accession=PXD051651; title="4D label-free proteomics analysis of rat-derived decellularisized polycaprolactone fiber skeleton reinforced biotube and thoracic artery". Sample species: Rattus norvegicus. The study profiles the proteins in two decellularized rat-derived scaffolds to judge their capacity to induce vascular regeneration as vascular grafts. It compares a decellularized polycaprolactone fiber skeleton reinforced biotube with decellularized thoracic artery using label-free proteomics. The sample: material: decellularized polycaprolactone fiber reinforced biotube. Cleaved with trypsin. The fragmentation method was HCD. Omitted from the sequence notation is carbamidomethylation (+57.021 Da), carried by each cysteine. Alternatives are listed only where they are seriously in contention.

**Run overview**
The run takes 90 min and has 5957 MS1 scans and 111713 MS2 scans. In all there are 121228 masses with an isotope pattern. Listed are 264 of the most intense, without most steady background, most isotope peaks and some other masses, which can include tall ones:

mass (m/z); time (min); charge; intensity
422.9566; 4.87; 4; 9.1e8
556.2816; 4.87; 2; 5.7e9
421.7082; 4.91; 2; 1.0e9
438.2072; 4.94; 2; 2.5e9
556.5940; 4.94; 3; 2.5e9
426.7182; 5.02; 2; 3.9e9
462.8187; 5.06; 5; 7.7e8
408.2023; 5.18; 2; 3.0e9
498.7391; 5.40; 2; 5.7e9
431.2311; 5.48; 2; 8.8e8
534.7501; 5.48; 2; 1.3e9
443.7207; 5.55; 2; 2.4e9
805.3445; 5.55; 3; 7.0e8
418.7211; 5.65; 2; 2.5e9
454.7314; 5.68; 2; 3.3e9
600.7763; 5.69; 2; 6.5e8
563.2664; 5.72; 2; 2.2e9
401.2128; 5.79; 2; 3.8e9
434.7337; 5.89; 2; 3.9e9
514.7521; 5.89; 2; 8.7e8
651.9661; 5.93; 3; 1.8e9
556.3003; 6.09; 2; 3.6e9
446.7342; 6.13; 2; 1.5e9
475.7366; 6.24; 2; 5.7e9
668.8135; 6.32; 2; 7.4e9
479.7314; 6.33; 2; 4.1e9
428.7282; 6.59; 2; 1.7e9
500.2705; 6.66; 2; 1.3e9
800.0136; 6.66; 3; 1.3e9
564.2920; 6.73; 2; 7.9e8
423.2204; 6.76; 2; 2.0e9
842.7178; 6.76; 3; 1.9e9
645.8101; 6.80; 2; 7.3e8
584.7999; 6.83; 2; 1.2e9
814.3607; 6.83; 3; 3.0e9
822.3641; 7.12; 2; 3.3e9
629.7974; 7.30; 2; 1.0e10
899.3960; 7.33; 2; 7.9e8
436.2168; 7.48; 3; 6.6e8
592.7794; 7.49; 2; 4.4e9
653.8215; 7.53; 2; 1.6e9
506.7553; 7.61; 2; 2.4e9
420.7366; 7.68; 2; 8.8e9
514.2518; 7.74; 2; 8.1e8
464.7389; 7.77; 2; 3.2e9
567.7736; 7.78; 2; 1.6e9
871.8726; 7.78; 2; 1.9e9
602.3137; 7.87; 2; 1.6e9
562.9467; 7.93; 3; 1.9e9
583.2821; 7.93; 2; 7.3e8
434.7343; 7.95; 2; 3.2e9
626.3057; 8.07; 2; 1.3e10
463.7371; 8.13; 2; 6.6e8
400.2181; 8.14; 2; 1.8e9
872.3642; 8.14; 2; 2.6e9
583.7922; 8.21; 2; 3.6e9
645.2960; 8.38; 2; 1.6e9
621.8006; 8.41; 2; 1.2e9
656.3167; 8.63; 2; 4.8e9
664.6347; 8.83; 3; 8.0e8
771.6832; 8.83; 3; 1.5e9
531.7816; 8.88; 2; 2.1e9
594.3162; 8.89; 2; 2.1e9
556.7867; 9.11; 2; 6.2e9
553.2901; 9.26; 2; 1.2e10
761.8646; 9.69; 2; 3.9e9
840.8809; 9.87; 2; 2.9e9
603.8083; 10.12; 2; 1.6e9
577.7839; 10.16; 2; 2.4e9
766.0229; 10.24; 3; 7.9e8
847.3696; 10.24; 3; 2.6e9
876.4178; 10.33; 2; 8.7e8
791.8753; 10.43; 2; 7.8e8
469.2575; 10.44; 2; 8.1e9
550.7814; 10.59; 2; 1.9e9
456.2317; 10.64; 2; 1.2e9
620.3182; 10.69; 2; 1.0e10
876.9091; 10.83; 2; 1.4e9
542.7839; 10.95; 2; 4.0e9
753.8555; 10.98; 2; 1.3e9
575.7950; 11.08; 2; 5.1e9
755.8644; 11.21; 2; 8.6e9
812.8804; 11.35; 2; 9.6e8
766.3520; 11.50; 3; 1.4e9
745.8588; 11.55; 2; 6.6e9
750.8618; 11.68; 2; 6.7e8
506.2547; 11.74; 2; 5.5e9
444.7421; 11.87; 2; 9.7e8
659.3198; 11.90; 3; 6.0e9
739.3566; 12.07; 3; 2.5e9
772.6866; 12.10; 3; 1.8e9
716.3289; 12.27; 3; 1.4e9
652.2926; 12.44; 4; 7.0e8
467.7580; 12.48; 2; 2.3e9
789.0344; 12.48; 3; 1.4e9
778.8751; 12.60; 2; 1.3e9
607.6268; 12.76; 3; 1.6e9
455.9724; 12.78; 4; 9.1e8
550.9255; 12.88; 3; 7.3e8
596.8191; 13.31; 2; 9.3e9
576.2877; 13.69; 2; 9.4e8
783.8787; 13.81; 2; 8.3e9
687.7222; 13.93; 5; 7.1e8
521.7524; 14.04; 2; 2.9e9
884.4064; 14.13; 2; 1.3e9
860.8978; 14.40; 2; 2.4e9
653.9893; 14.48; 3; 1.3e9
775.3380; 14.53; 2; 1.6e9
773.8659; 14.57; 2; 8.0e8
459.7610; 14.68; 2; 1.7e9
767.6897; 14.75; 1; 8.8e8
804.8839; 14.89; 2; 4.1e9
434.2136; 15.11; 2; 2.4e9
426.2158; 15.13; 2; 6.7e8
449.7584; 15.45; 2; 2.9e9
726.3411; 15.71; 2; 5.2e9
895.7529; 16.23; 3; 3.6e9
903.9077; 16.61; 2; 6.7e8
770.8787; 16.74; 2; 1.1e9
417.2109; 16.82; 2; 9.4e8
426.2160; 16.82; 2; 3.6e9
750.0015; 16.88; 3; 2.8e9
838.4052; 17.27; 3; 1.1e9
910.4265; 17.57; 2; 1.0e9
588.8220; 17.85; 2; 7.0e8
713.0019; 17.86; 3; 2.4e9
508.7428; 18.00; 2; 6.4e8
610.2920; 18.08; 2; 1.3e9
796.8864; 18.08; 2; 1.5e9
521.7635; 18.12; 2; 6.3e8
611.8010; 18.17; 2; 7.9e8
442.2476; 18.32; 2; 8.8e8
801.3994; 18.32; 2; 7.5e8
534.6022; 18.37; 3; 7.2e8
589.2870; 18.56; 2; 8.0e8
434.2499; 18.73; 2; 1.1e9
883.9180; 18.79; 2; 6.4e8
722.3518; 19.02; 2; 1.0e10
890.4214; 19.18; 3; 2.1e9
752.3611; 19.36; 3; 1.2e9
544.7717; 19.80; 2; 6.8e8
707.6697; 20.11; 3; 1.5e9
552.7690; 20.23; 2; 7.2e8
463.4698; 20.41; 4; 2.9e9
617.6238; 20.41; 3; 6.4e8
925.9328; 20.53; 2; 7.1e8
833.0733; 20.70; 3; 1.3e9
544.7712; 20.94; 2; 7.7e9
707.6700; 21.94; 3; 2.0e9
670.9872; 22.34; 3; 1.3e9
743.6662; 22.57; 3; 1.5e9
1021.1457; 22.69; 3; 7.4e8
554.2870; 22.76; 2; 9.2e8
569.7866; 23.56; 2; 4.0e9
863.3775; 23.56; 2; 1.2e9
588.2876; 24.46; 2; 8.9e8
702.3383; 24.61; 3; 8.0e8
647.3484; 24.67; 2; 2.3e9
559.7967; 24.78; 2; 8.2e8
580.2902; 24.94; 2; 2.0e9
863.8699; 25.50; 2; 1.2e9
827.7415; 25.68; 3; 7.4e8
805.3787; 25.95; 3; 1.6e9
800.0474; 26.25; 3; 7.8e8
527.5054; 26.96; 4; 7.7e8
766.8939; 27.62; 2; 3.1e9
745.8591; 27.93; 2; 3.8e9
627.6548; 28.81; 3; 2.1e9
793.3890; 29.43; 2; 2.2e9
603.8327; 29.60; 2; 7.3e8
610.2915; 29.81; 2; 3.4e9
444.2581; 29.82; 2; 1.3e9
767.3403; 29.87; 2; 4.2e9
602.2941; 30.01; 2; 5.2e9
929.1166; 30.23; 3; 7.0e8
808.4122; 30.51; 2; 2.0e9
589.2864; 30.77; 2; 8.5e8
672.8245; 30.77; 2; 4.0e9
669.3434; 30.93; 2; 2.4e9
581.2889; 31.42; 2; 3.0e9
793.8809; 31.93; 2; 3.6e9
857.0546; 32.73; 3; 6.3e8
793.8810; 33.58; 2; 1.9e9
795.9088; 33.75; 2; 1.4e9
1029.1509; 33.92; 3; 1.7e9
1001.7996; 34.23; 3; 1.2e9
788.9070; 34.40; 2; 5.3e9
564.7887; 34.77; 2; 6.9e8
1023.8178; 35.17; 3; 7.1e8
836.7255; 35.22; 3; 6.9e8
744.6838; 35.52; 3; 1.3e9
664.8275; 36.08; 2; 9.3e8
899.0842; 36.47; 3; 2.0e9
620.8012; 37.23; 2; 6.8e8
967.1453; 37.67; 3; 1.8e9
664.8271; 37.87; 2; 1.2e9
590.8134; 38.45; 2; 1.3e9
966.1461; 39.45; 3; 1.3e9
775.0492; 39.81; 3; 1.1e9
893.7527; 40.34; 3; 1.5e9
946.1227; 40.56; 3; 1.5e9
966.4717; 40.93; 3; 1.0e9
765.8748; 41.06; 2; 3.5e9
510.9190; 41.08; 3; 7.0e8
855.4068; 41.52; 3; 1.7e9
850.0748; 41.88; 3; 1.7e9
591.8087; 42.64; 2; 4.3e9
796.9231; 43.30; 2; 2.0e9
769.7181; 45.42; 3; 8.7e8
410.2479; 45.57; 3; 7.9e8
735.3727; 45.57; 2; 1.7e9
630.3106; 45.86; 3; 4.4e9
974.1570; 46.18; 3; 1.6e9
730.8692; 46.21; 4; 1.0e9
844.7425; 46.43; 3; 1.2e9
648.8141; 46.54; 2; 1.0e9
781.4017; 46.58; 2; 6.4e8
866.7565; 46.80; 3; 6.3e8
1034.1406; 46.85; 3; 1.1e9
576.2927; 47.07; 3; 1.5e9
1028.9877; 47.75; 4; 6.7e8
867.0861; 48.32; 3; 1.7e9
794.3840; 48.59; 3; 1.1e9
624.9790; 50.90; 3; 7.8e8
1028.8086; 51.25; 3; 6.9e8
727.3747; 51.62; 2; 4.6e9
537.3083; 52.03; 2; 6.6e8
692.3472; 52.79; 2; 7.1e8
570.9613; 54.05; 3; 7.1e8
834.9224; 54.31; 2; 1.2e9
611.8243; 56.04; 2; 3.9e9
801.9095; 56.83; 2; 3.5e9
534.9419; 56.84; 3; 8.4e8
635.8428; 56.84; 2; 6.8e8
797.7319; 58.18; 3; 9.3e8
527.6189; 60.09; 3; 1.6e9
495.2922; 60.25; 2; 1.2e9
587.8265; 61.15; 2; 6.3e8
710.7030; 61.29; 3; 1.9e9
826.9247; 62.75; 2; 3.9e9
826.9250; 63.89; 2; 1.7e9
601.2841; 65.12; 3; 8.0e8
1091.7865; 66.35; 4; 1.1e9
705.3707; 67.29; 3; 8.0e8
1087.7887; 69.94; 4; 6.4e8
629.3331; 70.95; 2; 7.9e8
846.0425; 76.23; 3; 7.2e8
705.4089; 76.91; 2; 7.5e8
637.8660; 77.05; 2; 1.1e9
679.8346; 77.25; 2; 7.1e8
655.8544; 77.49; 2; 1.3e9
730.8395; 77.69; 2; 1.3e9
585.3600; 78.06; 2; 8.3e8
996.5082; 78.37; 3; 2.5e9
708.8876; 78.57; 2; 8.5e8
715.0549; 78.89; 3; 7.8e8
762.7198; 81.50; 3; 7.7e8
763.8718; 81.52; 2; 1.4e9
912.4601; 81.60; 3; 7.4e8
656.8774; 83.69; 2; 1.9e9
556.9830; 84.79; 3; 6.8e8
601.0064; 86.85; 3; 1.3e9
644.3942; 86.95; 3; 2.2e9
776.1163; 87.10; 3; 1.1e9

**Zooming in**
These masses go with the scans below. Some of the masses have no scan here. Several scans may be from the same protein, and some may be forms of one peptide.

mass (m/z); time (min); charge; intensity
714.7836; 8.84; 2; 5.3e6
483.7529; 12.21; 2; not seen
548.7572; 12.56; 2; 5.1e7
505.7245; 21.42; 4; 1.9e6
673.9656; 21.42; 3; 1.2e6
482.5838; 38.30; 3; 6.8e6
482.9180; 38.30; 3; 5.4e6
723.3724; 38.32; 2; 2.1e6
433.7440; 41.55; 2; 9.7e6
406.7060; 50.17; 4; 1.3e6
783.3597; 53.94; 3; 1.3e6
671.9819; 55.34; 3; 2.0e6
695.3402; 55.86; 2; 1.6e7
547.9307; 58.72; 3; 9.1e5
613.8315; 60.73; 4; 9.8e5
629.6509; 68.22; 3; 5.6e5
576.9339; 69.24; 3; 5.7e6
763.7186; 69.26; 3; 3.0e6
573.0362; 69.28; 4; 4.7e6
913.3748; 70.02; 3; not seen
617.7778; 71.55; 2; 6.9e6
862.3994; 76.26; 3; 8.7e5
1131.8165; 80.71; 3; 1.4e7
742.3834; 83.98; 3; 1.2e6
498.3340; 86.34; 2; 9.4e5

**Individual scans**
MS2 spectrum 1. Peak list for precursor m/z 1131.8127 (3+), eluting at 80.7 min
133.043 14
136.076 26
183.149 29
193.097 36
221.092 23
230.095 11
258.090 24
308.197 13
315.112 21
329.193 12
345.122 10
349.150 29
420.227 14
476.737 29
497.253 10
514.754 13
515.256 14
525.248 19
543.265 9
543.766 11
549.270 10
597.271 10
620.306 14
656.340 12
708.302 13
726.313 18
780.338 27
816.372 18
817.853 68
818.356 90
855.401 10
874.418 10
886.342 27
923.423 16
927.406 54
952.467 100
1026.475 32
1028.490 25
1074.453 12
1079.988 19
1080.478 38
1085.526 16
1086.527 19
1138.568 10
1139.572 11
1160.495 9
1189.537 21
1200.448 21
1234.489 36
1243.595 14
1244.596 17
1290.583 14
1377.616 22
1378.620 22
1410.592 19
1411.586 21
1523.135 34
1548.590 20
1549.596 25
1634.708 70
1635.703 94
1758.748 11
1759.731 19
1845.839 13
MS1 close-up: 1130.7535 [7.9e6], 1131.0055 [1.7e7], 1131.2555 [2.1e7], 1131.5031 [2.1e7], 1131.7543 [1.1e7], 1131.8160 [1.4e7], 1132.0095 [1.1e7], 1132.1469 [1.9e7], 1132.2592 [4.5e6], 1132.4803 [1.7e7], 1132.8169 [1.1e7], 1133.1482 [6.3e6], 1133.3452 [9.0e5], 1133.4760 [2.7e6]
Match: GYQPPLCEECPGCPLPCSTYVFCAECLK isolated at M+1
P(correct): 0.99
Assigned peaks: 133.043 imm(C(cam)) | 136.076 imm(Y) | 193.097 a2 | 221.092 b2 | 308.197 int PPL | 315.112 int CPG | 345.122 int PCS | 349.150 b3 | 420.227 y3 | 525.248 b5-H2O | 549.270 y4 | 597.271 int PPLCE | 620.306 y5 | 656.340 b6 | 708.302 int PCSTYV | 726.313 int PPLCEE | 780.338 y6 | 816.372 b7 | 817.853 y13²⁺ | 818.356 y13²⁺ M+1 | 927.406 y7 | 1026.475 y8 | 1074.453 b9 | 1189.537 y9 | 1234.489 b10 | 1290.583 y10 | 1377.616 y11 | 1378.620 y11 M+1 | 1548.590 b13 | 1549.596 b13 M+1 | 1634.708 y13 | 1635.703 y13 M+1

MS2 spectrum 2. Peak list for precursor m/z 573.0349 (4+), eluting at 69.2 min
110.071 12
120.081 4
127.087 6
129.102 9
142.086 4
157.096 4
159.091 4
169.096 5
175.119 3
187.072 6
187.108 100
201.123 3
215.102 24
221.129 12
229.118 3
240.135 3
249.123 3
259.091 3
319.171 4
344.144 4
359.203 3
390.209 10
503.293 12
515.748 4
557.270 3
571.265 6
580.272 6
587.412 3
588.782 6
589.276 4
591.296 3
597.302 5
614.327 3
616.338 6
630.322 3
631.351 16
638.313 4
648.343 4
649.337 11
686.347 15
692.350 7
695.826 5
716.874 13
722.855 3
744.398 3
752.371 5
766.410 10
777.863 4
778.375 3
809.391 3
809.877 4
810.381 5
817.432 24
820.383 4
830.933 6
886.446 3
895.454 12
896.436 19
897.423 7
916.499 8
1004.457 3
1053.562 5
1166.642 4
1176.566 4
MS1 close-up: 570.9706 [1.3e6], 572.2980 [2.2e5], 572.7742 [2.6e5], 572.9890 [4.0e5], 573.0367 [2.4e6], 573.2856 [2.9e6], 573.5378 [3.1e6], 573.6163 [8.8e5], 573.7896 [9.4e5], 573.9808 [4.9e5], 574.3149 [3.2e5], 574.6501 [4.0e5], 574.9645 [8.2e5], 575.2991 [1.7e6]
Match: DVEGVEEVHELHVWQLAGSR
P(correct): 0.99
Assigned peaks: 110.071 imm(H) | 129.102 int GV-CO | 157.096 int GV | 159.091 imm(W) | 175.119 y1 | 187.072 int EG | 187.108 a2 | 201.123 int VE-CO | 215.102 b2 | 229.118 int VE | 259.091 int EE | 319.171 y3 | 344.144 b3 | 390.209 y4 | 503.293 y5 | 597.302 y15³⁺ | 614.327 y6-NH3 | 630.322 y16³⁺ | 631.351 y6 | 648.343 y11²⁺ | 649.337 y17³⁺ | 692.350 y18³⁺ | 716.874 y12²⁺ | 766.410 y13²⁺ | 817.432 y7 | 830.933 y14²⁺ | 886.446 y15-H2O²⁺ | 895.454 y15²⁺ | 916.499 y8 | 1053.562 y9 | 1166.642 y10

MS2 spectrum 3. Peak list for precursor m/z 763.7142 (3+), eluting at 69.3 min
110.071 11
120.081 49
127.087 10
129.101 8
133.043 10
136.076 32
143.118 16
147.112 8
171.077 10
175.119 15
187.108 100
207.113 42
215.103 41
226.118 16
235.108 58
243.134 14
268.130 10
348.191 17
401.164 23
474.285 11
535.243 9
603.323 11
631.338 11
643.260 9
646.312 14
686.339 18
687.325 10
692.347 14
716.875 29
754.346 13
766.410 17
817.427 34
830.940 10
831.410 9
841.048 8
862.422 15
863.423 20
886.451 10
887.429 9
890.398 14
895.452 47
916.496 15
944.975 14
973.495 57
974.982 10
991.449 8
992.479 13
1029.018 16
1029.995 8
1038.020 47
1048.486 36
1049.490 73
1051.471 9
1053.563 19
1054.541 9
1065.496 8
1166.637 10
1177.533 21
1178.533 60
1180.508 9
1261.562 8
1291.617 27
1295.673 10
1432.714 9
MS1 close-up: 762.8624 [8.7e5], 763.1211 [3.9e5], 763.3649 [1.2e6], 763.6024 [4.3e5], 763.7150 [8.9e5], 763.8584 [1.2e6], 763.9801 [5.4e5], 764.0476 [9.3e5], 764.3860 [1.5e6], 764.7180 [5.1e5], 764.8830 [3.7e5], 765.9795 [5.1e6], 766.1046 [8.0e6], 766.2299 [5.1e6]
The same neutral mass as scan 2, in a different charge state and at about the same time. Recurring here: that scan's y8, y9, y10, y12²⁺, y13²⁺, y14²⁺, y15²⁺ and y18³⁺.
Match: DVEGVEEVHELHVWQLAGSR
P(correct): 0.99
Assigned peaks: 110.071 imm(H) | 175.119 y1 | 187.108 a2 | 215.103 b2 | 243.134 int EL | 401.164 b4 | 687.325 b12²⁺ | 692.347 y18³⁺ | 716.875 y12²⁺ | 766.410 y13²⁺ | 817.427 y7 | 830.940 y14²⁺ | 886.451 y15-H2O²⁺ | 895.452 y15²⁺ | 916.496 y8 | 944.975 y16²⁺ | 973.495 y17²⁺ | 1029.018 y18-H2O²⁺ | 1038.020 y18²⁺ | 1049.490 b19-NH3²⁺ | 1053.563 y9 | 1166.637 y10 | 1295.673 y11
Probably mixed in: AYLEGECVEWLR (2+, m/z 762.86): 235.108 b2 | 348.191 b3 | 474.285 y3 | 603.323 y4 | 862.422 y6 | 1048.486 y8 | 1177.533 y9

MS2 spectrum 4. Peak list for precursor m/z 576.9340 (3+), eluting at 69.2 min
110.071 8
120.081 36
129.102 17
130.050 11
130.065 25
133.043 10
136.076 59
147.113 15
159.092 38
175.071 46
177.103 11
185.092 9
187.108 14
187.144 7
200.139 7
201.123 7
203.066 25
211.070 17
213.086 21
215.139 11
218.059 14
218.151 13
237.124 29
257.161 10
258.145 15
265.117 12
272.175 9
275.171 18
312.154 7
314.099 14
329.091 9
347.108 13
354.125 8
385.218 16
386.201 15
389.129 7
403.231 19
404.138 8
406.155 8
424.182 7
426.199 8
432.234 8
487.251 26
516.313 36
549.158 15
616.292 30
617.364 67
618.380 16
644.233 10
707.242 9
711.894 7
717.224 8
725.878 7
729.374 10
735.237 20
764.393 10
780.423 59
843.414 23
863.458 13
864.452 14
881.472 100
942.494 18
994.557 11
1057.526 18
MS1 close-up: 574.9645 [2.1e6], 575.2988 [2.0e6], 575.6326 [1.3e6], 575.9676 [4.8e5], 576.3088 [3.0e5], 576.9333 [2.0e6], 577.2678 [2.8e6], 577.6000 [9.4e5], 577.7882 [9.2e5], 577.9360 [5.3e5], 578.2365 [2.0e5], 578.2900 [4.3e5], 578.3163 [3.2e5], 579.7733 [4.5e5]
Match: DSEGCWITYTLQQK
P(correct): 0.99
Assigned peaks: 129.102 y1-H2O | 133.043 imm(C(cam)) | 136.076 imm(Y) | 147.113 y1 | 159.092 imm(W) | 175.071 a2 | 187.144 int IT-CO | 203.066 b2 | 215.139 int IT | 218.059 int GC | 237.124 int TY-CO | 257.161 y2-H2O | 258.145 y2-NH3 | 265.117 int TY | 275.171 y2 | 314.099 b3-H2O | 385.218 y3-H2O | 386.201 y3-NH3 | 389.129 b4 | 403.231 y3 | 404.138 int GCW | 432.234 y7-H2O²⁺ | 516.313 y4 | 549.158 b5 | 617.364 y5 | 707.242 a6 | 717.224 b6-H2O | 735.237 b6 | 780.423 y6 | 863.458 y7-H2O | 864.452 y7-NH3 | 881.472 y7 | 994.557 y8

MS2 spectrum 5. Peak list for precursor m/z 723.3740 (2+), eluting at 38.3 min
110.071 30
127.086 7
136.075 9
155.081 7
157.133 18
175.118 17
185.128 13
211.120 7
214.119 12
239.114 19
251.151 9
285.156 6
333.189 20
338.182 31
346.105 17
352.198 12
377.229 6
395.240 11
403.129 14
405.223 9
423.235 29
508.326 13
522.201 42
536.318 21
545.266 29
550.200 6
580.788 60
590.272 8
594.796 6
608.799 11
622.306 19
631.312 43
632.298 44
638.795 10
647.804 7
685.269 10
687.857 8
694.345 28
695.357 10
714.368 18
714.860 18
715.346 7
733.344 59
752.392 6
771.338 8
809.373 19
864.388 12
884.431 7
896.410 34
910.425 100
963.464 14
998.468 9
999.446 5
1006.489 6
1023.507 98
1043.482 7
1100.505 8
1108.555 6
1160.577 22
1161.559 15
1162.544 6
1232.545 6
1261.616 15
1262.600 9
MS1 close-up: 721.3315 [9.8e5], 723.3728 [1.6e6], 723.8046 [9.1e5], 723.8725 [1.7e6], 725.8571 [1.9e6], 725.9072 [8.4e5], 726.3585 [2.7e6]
Match: ALTHLTDLNEYR
P(correct): 0.99
Assigned peaks: 110.071 imm(H) | 136.075 imm(Y) | 157.133 a2 | 175.118 y1 | 185.128 b2 | 211.120 int TH-CO | 239.114 int TH | 251.151 int HL | 338.182 y2 | 352.198 int LTH | 395.240 a4 | 405.223 b4-H2O | 423.235 b4 | 508.326 a5 | 536.318 b5 | 580.788 y9²⁺ | 622.306 y10-H2O²⁺ | 631.312 y10²⁺ | 687.857 y11²⁺ | 694.345 y5 | 714.368 precursor-H2O²⁺ | 714.860 precursor-NH3²⁺ | 752.392 b7 | 809.373 y6 | 910.425 y7 | 1006.489 y8-NH3 | 1023.507 y8 | 1108.555 b10 | 1160.577 y9 | 1261.616 y10

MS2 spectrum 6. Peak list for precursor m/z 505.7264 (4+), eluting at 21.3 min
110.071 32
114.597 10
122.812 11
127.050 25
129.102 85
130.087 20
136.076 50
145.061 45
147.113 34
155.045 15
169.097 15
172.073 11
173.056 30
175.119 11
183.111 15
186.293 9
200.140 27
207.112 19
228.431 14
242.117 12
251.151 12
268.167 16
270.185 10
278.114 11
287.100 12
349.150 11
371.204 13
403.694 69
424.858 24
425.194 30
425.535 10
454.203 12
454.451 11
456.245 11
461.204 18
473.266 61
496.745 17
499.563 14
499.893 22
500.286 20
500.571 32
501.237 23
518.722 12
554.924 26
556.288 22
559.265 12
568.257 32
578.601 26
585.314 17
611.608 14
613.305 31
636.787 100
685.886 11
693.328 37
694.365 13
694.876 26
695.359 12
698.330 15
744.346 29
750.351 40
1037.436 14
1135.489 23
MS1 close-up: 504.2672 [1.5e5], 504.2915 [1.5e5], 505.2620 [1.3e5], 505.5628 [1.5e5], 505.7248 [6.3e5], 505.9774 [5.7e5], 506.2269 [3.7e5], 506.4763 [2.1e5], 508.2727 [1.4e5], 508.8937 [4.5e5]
Match: DGNAYNIHVDDDRECVK
P(correct): 0.99
Assigned peaks: 110.071 imm(H) | 129.102 y1-H2O | 130.087 y1-NH3 | 136.076 imm(Y) | 145.061 a2 | 147.113 y1 | 155.045 b2-H2O | 172.073 int GN | 173.056 b2 | 251.151 int IH | 278.114 int YN | 287.100 b3 | 349.150 int NAY | 403.694 y6²⁺ | 424.858 y10³⁺ | 425.194 y10³⁺ M+1 | 461.204 y7²⁺ | 500.571 y12³⁺ | 518.722 y8²⁺ | 554.924 y13³⁺ | 568.257 y9²⁺ | 578.601 y14³⁺ | 636.787 y10²⁺ | 693.328 y11²⁺ | 750.351 y12²⁺

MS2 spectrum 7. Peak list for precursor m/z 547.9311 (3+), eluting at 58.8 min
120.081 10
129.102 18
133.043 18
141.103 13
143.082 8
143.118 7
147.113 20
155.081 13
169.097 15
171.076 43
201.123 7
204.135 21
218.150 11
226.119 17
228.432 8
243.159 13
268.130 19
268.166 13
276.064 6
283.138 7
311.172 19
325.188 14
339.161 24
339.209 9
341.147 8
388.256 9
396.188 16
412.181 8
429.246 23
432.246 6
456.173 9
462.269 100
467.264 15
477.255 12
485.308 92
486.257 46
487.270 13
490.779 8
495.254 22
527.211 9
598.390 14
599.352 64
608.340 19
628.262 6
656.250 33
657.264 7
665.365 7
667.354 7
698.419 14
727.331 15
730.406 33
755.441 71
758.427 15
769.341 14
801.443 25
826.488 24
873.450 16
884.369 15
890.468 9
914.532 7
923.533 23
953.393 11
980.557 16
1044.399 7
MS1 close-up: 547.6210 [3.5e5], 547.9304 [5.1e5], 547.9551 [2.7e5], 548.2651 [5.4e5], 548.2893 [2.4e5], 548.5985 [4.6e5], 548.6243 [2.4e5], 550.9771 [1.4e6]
Match: APDQDEIDCLPGLAK
P(correct): 0.99
Assigned peaks: 129.102 y1-H2O | 133.043 imm(C(cam)) | 141.103 a2 | 147.113 y1 | 169.097 b2 | 201.123 y2-NH3 | 218.150 y2 | 243.159 y5²⁺ | 268.166 int LPG | 341.147 int PDQ | 388.256 y4 | 412.181 b4 | 456.173 int PDQD | 485.308 y5 | 527.211 b5 | 598.390 y6 | 628.262 a6 | 656.250 b6 | 758.427 y7 | 769.341 b7 | 873.450 y8 | 884.369 b8 | 1044.399 b9

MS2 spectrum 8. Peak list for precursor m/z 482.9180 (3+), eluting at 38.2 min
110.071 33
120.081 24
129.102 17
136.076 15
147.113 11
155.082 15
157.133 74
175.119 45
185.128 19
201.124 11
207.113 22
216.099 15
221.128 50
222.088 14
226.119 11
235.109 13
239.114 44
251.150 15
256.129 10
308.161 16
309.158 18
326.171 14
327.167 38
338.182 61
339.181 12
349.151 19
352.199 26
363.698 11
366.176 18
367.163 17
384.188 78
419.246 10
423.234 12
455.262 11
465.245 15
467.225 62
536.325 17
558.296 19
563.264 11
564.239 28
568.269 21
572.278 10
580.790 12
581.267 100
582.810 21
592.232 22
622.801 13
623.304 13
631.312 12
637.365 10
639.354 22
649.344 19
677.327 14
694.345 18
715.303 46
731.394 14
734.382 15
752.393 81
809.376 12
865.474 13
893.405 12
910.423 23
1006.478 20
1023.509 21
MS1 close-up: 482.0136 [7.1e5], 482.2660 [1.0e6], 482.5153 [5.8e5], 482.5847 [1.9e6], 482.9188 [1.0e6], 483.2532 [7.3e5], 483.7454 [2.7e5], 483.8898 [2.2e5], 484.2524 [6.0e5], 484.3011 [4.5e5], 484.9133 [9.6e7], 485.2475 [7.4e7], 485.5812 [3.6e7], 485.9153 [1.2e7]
Match: ALTHLTDLNEYR isolated at M+1
P(correct): 0.99
Assigned peaks: 110.071 imm(H) | 136.076 imm(Y) | 157.133 a2 | 175.119 y1 | 185.128 b2 | 239.114 int TH | 251.150 int HL | 338.182 y2 | 352.199 int LTH | 423.234 b4 | 467.225 y3 | 536.325 b5 | 564.239 y4-NH3 | 572.278 y9-NH3²⁺ | 580.790 y9²⁺ | 581.267 y4 | 622.801 y10-NH3²⁺ | 623.304 y10-NH3²⁺ M+1 | 631.312 y10²⁺ | 637.365 b6 | 677.327 y5-NH3 | 694.345 y5 | 734.382 b7-H2O | 752.393 b7 | 809.376 y6 | 865.474 b8 | 893.405 y7-NH3 | 910.423 y7 | 1006.478 y8-NH3 | 1023.509 y8

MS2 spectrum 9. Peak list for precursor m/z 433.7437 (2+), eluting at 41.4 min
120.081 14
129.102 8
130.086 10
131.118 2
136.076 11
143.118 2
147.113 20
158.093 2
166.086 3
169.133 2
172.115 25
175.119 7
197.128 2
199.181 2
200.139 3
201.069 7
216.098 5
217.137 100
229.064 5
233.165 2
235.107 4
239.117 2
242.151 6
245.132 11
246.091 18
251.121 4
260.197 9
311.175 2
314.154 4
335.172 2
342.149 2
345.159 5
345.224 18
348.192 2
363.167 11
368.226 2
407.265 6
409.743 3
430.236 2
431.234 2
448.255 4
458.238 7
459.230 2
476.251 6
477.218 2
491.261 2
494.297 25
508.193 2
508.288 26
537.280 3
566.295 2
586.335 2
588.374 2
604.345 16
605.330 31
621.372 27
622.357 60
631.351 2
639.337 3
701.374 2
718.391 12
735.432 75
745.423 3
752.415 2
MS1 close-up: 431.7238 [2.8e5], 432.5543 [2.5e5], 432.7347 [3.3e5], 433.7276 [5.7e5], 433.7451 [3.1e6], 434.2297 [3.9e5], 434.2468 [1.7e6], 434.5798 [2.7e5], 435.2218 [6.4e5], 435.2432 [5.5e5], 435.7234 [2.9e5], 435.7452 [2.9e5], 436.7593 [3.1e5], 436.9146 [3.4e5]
Match: MLQSFIK
P(correct): 0.99
Assigned peaks: 120.081 imm(F) | 129.102 y1-H2O | 130.086 y1-NH3 | 147.113 y1 | 216.098 int QS | 217.137 a2 | 235.107 int SF | 242.151 int LQ | 245.132 b2 | 260.197 y2 | 345.159 int QSF-H2O | 348.192 int SFI | 363.167 int QSF | 368.226 y6²⁺ | 407.265 y3 | 476.251 int LQSF | 494.297 y4 | 604.345 y5-H2O | 605.330 y5-NH3 | 622.357 y5

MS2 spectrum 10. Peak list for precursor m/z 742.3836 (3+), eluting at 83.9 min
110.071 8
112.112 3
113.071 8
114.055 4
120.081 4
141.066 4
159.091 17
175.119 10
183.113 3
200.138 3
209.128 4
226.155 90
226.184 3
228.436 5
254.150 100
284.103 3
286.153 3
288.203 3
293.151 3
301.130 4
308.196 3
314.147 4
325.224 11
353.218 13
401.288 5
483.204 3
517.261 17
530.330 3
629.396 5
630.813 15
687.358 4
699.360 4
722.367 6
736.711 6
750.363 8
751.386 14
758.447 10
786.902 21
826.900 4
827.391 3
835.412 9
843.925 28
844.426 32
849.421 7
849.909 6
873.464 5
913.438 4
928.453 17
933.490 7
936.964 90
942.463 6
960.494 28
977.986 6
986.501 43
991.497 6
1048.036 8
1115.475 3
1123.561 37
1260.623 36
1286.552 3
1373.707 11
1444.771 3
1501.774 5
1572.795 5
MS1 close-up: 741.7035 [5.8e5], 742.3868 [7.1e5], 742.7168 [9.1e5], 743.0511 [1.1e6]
Match: unidentified

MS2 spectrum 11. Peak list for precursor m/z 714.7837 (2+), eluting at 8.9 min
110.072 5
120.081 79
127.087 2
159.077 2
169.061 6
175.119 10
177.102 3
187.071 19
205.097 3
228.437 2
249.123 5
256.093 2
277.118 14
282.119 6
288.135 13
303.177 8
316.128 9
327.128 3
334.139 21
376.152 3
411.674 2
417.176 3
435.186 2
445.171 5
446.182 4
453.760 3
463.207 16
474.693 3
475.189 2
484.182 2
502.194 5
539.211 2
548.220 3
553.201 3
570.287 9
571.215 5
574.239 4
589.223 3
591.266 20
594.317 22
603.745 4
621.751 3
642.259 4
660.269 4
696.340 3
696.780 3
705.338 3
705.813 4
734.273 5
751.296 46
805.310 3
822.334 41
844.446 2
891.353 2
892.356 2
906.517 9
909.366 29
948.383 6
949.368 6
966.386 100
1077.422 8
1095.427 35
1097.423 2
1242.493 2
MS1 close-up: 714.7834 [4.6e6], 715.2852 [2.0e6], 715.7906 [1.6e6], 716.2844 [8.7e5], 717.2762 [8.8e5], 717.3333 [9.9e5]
Match: EGFEGSACQCQR
P(correct): 0.99
Assigned peaks: 120.081 imm(F) | 159.077 a2 | 169.061 b2-H2O | 175.119 y1 | 177.102 int GF-CO | 187.071 b2 | 205.097 int GF | 249.123 int FE-CO | 277.118 int FE | 303.177 y2 | 316.128 b3-H2O | 334.139 b3 | 411.674 y6²⁺ | 445.171 b4-H2O | 446.182 y3-NH3 | 463.207 y3 | 474.693 y8-H2O²⁺ | 475.189 y8-NH3²⁺ | 502.194 b5-H2O | 539.211 y9-H2O²⁺ | 548.220 y9²⁺ | 574.239 y4-NH3 | 589.223 b6-H2O | 591.266 y4 | 621.751 y10²⁺ | 734.273 y5-NH3 | 751.296 y5 | 805.310 y6-NH3 | 822.334 y6 | 891.353 y7-H2O | 892.356 y7-H2O M+1 | 909.366 y7 | 948.383 y8-H2O | 949.368 y8-NH3 | 966.386 y8 | 1077.422 y9-H2O | 1095.427 y9 | 1242.493 y10

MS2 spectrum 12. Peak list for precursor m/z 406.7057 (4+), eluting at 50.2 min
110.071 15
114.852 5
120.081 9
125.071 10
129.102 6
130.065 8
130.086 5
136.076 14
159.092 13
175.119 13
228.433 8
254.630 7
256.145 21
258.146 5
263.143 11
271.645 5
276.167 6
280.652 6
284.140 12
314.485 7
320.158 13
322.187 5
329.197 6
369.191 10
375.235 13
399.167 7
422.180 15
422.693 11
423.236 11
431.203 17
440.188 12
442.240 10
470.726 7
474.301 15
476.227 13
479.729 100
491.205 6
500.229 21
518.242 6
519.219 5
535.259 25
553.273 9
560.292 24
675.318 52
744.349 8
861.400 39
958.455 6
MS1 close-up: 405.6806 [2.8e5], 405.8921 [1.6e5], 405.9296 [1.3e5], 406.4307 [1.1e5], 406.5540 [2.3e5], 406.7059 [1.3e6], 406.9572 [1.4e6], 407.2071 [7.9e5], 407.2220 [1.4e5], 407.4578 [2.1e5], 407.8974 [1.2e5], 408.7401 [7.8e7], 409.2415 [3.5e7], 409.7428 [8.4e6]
Match: NTHSILPWDHTFR
P(correct): 0.99
Assigned peaks: 110.071 imm(H) | 120.081 imm(F) | 159.092 imm(W) | 175.119 y1 | 256.145 int PW-CO | 271.645 y4-H2O²⁺ | 280.652 y4²⁺ | 284.140 int PW | 320.158 y7³⁺ | 322.187 y2 | 399.167 int PWD | 422.180 b4-H2O | 422.693 y6-NH3²⁺ | 423.236 y3 | 431.203 y6²⁺ | 440.188 b4 | 470.726 y7-H2O²⁺ | 479.729 y7²⁺ | 535.259 b5-H2O | 553.273 b5 | 560.292 y4 | 675.318 y5 | 861.400 y6 | 958.455 y7

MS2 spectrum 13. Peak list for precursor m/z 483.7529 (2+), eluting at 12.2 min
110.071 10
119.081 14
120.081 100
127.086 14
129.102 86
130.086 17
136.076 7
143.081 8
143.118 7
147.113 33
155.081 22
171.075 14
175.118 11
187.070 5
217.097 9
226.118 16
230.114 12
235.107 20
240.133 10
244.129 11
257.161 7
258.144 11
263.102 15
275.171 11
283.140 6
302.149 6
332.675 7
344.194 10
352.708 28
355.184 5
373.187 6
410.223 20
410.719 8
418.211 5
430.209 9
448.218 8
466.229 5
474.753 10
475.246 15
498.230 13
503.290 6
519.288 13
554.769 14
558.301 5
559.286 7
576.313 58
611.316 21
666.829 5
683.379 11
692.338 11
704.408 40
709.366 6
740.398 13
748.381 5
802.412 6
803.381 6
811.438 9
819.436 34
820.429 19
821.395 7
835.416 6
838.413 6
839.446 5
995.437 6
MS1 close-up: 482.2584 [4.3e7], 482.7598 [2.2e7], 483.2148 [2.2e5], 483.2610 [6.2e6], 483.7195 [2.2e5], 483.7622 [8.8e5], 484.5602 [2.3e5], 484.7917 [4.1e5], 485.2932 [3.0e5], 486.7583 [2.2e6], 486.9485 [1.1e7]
Match: FDKGPFQK
P(correct): 0.90
Assigned peaks: 120.081 imm(F) | 127.086 int GP-CO | 129.102 y1-H2O | 130.086 y1-NH3 | 147.113 y1 | 155.081 int GP | 235.107 a2 | 244.129 int DK | 257.161 y2-H2O | 258.144 y2-NH3 | 263.102 b2 | 275.171 y2 | 302.149 int GPF | 344.194 y6-NH3²⁺ | 352.708 y6²⁺ | 373.187 b3-H2O | 410.223 y7²⁺ | 430.209 b4-H2O | 448.218 b4 | 474.753 precursor-H2O²⁺ | 475.246 precursor-NH3²⁺ | 519.288 y4 | 559.286 y5-NH3 | 576.313 y5 | 692.338 b6 | 704.408 y6 | 802.412 y7-NH3 | 819.436 y7

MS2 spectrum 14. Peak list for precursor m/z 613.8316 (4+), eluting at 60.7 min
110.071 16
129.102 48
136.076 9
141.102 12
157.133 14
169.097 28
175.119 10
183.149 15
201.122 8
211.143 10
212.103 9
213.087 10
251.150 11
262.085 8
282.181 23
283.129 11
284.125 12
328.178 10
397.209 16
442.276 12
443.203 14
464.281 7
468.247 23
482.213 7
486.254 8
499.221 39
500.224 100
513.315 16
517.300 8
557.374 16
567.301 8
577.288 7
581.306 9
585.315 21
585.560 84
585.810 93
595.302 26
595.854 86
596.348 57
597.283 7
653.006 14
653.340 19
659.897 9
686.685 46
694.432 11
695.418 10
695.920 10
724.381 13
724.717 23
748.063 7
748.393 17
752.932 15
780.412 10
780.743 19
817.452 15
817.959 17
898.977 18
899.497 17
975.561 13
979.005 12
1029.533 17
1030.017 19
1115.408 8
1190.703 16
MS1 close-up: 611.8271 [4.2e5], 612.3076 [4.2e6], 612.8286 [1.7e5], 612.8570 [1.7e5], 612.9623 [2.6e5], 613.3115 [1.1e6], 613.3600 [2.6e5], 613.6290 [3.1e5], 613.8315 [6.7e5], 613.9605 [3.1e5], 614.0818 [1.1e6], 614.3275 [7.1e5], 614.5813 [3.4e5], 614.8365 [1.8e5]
Match: LPAITCYEDAKPGLQTHGVIIR
P(correct): 0.99
Assigned peaks: 110.071 imm(H) | 136.076 imm(Y) | 175.119 y1 | 183.149 a2 | 211.143 b2 | 282.181 b3 | 557.374 y5 | 585.560 y21⁴⁺ | 585.810 y21⁴⁺ M+1 | 595.854 y11²⁺ | 653.006 y17³⁺ | 653.340 y17³⁺ M+1 | 659.897 y12²⁺ | 686.685 y18³⁺ | 694.432 y6 | 695.418 y13²⁺ | 695.920 y13²⁺ M+1 | 724.381 y19³⁺ | 724.717 y19³⁺ M+1 | 748.063 y20³⁺ | 748.393 y20³⁺ M+1 | 752.932 y14²⁺ | 780.412 y21³⁺ | 780.743 y21³⁺ M+1 | 817.452 y15²⁺ | 817.959 y15²⁺ M+1 | 898.977 y16²⁺ | 979.005 y17²⁺ | 1029.533 y18²⁺ | 1190.703 y11

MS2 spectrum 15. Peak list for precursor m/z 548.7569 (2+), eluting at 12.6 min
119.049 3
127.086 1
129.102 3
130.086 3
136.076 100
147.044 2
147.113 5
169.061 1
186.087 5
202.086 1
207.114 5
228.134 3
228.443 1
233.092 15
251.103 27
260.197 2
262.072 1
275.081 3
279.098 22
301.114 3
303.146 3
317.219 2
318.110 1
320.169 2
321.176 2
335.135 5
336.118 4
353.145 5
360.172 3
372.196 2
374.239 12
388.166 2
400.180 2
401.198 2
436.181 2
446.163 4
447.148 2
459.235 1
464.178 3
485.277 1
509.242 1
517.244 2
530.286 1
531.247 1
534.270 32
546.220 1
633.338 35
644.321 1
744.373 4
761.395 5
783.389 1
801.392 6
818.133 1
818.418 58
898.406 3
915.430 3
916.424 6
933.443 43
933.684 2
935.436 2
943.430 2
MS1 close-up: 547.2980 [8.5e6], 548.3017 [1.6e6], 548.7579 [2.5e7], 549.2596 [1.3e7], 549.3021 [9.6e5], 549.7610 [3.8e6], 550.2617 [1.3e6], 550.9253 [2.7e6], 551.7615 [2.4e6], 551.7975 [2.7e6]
Match: YDGQVCGGLK
P(correct): 0.99
Assigned peaks: 129.102 y1-H2O | 130.086 y1-NH3 | 136.076 imm(Y) | 147.113 y1 | 186.087 int GQ | 228.134 int QV | 251.103 a2 | 260.197 y2 | 275.081 int CGG | 279.098 b2 | 301.114 int DGQ | 317.219 y3 | 318.110 b3-H2O | 336.118 b3 | 374.239 y4 | 388.166 int QVC | 400.180 int DGQV | 401.198 y8-NH3²⁺ | 436.181 a4 | 446.163 b4-H2O | 447.148 b4-NH3 | 464.178 b4 | 517.244 y5-NH3 | 534.270 y5 | 546.220 b5-NH3 | 633.338 y6 | 744.373 y7-NH3 | 761.395 y7 | 801.392 y8-NH3 | 818.418 y8 | 915.430 y9-H2O | 916.424 y9-NH3 | 933.443 y9

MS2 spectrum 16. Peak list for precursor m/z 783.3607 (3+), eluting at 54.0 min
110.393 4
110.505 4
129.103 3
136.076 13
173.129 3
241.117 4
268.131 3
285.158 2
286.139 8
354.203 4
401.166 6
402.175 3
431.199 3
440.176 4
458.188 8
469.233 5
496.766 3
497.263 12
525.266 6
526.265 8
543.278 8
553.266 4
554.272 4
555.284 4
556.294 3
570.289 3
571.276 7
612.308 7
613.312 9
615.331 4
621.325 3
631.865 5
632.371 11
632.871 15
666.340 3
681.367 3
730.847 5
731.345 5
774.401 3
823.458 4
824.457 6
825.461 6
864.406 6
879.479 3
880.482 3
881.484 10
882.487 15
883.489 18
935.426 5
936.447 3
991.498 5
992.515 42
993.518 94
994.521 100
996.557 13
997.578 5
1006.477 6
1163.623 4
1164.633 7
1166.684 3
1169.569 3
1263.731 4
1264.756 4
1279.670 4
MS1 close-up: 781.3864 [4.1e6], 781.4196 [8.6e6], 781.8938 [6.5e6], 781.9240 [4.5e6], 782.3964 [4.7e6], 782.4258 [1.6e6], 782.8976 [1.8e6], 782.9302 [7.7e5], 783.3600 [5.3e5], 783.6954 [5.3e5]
Match: TVDQYPFGEAAYAADQTGTSQK
P(correct): 0.60
Close rivals: QYPWGVVQVENENHCDFVK 0.05
Assigned peaks under the best match: 129.103 y1-H2O | 136.076 imm(Y) | 173.129 a2 | 621.325 y6 | 864.406 y8 | 935.426 y9 | 1006.477 y10

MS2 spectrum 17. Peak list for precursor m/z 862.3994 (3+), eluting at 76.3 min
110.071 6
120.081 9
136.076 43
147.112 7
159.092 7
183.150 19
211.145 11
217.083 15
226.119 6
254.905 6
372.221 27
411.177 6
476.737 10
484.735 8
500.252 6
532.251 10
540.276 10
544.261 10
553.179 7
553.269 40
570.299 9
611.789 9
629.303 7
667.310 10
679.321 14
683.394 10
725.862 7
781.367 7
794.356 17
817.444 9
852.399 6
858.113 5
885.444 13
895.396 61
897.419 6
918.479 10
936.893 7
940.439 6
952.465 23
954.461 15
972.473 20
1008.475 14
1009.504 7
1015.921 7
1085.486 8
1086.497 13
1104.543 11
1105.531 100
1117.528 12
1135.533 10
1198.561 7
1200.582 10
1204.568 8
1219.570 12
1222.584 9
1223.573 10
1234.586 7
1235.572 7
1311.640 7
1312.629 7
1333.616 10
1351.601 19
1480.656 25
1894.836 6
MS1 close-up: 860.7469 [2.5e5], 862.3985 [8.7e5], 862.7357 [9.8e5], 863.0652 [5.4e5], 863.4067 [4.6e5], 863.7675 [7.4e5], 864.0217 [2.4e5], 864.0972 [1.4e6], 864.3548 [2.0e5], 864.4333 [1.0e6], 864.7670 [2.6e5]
Match: VSVFHLSDSYSEEPLTDFCPQK
P(correct): 0.99
Assigned peaks: 110.071 imm(H) | 120.081 imm(F) | 136.076 imm(Y) | 147.112 y1 | 183.150 int PL-CO | 211.145 int PL | 217.083 int SE | 226.119 int PQ | 372.221 y3 | 532.251 y4 | 544.261 y9-H2O²⁺ | 553.269 y9²⁺ | 570.299 b5 | 611.789 b11²⁺ | 667.310 b12-H2O²⁺ | 679.321 y5 | 683.394 b6 | 794.356 y6 | 885.444 b8 | 895.396 y7 | 954.461 b9-H2O | 972.473 b9 | 1008.475 y8 | 1105.531 y9 | 1117.528 b10-H2O | 1135.533 b10 | 1204.568 b11-H2O | 1222.584 b11 | 1234.586 y10 | 1333.616 b12-H2O | 1351.601 b12 | 1480.656 b13

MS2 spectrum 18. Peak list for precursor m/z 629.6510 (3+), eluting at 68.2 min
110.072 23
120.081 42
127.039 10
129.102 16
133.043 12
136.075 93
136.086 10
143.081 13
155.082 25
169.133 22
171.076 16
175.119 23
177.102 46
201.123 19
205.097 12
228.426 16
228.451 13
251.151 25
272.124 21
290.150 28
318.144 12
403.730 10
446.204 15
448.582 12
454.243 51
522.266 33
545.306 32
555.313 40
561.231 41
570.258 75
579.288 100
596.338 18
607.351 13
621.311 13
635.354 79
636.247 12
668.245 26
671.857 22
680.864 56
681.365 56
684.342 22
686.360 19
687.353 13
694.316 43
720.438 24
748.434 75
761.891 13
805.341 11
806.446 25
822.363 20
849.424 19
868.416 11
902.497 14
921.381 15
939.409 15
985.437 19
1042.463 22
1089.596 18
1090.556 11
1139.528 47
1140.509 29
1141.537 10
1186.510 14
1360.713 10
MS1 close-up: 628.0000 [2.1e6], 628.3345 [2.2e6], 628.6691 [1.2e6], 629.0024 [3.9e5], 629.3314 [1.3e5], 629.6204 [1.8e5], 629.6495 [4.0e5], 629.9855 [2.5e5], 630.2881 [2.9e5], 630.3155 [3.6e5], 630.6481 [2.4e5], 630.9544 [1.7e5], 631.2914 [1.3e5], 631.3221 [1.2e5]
Match: HLGVDLLPGYQDPYSGR
P(correct): 0.99
Assigned peaks: 110.072 imm(H) | 136.075 imm(Y) | 155.082 int PG | 175.119 y1 | 251.151 b2 | 272.124 int GVD | 290.150 y5²⁺ | 318.144 int PGY | 446.204 int PGYQ | 522.266 b5 | 561.231 int PGYQD | 570.258 y10²⁺ | 579.288 y5 | 635.354 b6 | 694.316 y6 | 720.438 a7 | 748.434 b7 | 805.341 y7-NH3 | 822.363 y7 | 902.497 b9 | 985.437 y8 | 1042.463 y9 | 1139.528 y10

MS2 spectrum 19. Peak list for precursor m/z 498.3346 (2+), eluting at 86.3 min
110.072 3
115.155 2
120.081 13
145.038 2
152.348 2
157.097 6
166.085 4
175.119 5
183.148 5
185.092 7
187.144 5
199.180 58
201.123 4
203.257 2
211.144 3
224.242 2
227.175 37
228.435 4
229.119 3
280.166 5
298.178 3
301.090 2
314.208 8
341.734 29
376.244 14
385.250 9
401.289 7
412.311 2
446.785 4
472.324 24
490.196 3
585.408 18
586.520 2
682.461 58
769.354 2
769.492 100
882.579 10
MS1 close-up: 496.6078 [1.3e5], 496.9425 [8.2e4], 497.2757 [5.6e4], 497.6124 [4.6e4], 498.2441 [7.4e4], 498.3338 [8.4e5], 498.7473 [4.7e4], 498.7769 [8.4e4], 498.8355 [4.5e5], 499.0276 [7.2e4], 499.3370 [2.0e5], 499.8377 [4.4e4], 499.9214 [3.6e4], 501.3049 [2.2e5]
Match: LLSPLALLR
P(correct): 0.99
Assigned peaks: 157.097 int SP-CO | 175.119 y1 | 183.148 int PL-CO | 185.092 int SP | 199.180 a2 | 201.123 int LS | 211.144 int PL | 227.175 b2 | 280.166 int LSP-H2O | 298.178 int LSP | 314.208 b3 | 341.734 y6²⁺ | 376.244 y7-H2O²⁺ | 385.250 y7²⁺ | 401.289 y3 | 472.324 y4 | 585.408 y5 | 682.461 y6 | 769.492 y7 | 882.579 y8

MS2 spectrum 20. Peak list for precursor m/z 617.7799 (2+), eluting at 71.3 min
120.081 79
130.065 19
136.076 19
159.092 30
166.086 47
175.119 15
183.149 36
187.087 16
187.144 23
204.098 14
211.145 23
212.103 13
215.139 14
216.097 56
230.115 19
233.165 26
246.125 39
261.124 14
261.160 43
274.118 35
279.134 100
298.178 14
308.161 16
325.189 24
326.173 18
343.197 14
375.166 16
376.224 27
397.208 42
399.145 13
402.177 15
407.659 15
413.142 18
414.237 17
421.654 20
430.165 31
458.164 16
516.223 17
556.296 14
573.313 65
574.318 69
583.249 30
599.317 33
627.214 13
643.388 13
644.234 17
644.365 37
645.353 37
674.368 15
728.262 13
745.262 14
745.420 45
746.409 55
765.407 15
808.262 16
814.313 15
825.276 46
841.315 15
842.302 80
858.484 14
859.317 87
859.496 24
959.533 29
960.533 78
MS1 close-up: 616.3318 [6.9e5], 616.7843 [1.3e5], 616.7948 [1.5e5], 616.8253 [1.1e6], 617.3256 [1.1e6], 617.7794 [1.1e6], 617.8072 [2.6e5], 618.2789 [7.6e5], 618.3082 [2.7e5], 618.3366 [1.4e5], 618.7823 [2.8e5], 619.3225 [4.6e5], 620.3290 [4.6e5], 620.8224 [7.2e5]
Match: SQWNNDNPLF
P(correct): 0.98
Assigned peaks: 120.081 imm(F) | 159.092 imm(W) | 166.086 y1 | 216.097 b2 | 261.160 y2-H2O | 325.189 int NPL | 376.224 y3 | 402.177 b3 | 458.164 int NNDN | 516.223 b4 | 728.262 b6-NH3 | 841.315 b7-H2O | 842.302 b7-NH3 | 859.317 b7

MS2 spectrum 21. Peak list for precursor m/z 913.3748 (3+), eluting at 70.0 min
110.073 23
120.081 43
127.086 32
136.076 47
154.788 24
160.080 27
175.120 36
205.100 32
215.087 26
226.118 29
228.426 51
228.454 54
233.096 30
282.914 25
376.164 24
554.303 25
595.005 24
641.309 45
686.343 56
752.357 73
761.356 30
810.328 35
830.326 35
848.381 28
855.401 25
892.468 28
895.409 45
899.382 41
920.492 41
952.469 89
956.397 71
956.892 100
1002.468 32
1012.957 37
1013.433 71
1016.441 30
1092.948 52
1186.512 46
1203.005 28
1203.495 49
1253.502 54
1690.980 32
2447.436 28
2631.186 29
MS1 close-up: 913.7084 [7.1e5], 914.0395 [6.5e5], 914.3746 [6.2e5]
Match: MTTGYCIDCDFEENHLCGFVNR
P(correct): 0.90
Assigned peaks: 110.073 imm(H) | 120.081 imm(F) | 136.076 imm(Y) | 175.120 y1 | 205.100 a2 | 215.087 b2-H2O | 233.096 b2 | 752.357 y6 | 761.356 y12²⁺ | 956.397 y15²⁺ | 956.892 y15²⁺ M+1 | 1092.948 y17²⁺ | 1203.005 y19²⁺ | 1253.502 y20²⁺

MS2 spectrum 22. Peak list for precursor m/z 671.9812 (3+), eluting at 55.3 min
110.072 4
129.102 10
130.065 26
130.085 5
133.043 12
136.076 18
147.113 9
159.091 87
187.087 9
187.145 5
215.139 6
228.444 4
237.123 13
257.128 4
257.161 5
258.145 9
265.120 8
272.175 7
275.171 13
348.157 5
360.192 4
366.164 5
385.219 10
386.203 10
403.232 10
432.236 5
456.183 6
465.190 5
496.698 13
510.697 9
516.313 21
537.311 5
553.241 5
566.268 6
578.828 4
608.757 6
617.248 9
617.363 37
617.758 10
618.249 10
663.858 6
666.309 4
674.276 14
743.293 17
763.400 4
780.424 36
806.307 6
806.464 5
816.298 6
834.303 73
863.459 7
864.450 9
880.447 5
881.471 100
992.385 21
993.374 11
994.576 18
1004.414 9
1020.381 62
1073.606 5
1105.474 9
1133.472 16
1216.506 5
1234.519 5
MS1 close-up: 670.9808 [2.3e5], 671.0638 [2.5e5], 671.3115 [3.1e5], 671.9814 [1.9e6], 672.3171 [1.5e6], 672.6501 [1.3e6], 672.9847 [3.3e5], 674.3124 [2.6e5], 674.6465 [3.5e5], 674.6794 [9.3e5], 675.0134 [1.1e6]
Relative to scan 4, the neutral mass is about 285.14 Da heavier. The peaks in common include that scan's y1, y2, y3, y4, y5, y6 and y7. Moved by the same mass: that scan's b4 to 674.276 (b6 here), b5 to 834.303 (b7 here), b6 to 1020.381 (b8 here).
Match: ERDSEGCWITYTLQQK
P(correct): 0.99
Assigned peaks: 129.102 y1-H2O | 130.085 y1-NH3 | 133.043 imm(C(cam)) | 136.076 imm(Y) | 147.113 y1 | 159.091 imm(W) | 187.145 int IT-CO | 215.139 int IT | 237.123 int TY-CO | 257.161 y2-H2O | 258.145 y2-NH3 | 265.120 int TY | 275.171 y2 | 348.157 int TYT-H2O | 366.164 int TYT | 385.219 y3-H2O | 386.203 y3-NH3 | 403.232 y3 | 432.236 y7-H2O²⁺ | 510.697 b8²⁺ | 516.313 y4 | 608.757 b10-H2O²⁺ | 617.248 b5 | 617.363 y5 | 617.758 b10²⁺ | 666.309 precursor-NH3³⁺ | 674.276 b6 | 763.400 y6-NH3 | 780.424 y6 | 806.307 a7 | 816.298 b7-H2O | 834.303 b7 | 863.459 y7-H2O | 864.450 y7-NH3 | 881.471 y7 | 992.385 a8 | 1020.381 b8 | 1105.474 a9 | 1133.472 b9 | 1216.506 b10-H2O | 1234.519 b10

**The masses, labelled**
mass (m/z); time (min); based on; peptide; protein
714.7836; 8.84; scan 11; EGFEGSACQCQR; Itgb2
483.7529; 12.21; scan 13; FDKGPFQK; Itgb2
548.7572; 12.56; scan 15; YDGQVCGGLK; Itgb2
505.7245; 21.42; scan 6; DGNAYNIHVDDDRECVK; Itgb2
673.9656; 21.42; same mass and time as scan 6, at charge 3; DGNAYNIHVDDDRECVK; Itgb2
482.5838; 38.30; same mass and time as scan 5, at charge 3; ALTHLTDLNEYR; Itgb2
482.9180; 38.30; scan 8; ALTHLTDLNEYR isolated at M+1; Itgb2
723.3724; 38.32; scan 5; ALTHLTDLNEYR; Itgb2
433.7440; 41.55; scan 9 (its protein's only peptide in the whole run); MLQSFIK; Atp5mpl (rests on one peptide)
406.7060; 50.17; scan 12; NTHSILPWDHTFR; Mamdc2
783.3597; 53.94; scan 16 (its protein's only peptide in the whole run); TVDQYPFGEAAYAADQTGTSQK (uncertain); UPF0669 protein C6orf120 homolog (Q6AY64), if the peptide is right (rests on one peptide)
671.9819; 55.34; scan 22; ERDSEGCWITYTLQQK; Itgb2
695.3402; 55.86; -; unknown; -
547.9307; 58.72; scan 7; APDQDEIDCLPGLAK; Ctsa
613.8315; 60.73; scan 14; LPAITCYEDAKPGLQTHGVIIR; Pdcd11
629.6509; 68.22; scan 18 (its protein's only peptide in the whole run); HLGVDLLPGYQDPYSGR; Cercam (rests on one peptide)
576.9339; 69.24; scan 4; DSEGCWITYTLQQK; Itgb2
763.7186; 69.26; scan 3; DVEGVEEVHELHVWQLAGSR; Slc30a1
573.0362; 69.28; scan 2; DVEGVEEVHELHVWQLAGSR; Slc30a1
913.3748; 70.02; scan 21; MTTGYCIDCDFEENHLCGFVNR; Mamdc2
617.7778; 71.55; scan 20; SQWNNDNPLF; Itgb2
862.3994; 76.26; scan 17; VSVFHLSDSYSEEPLTDFCPQK; Pdcd11
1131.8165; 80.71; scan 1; GYQPPLCEECPGCPLPCSTYVFCAECLK isolated at M+1; Itgb2
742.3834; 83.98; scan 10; unknown; -
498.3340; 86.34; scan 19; LLSPLALLR; Mfsd10

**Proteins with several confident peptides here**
- Scans 1, 4, 5, 6, 8, 11, 13, 15, 20 and 22: 9 peptides of Integrin beta (Itgb2, A0A9K3Y824). These scans cover residues 544-553, 566-577, 606-641, 664-696, 724-735 and 744-753 of its 768 residues.
- Scans 12 and 21: 2 peptides of MAM domain-containing protein 2 (Mamdc2, F1M9P7). These scans cover residues 162-183 and 199-211 of its 686 residues.
- Scans 14 and 17: 2 peptides of Protein RRP5 homolog (Pdcd11, D3ZNI3). These scans cover residues 530-551 and 1264-1285 of its 1877 residues.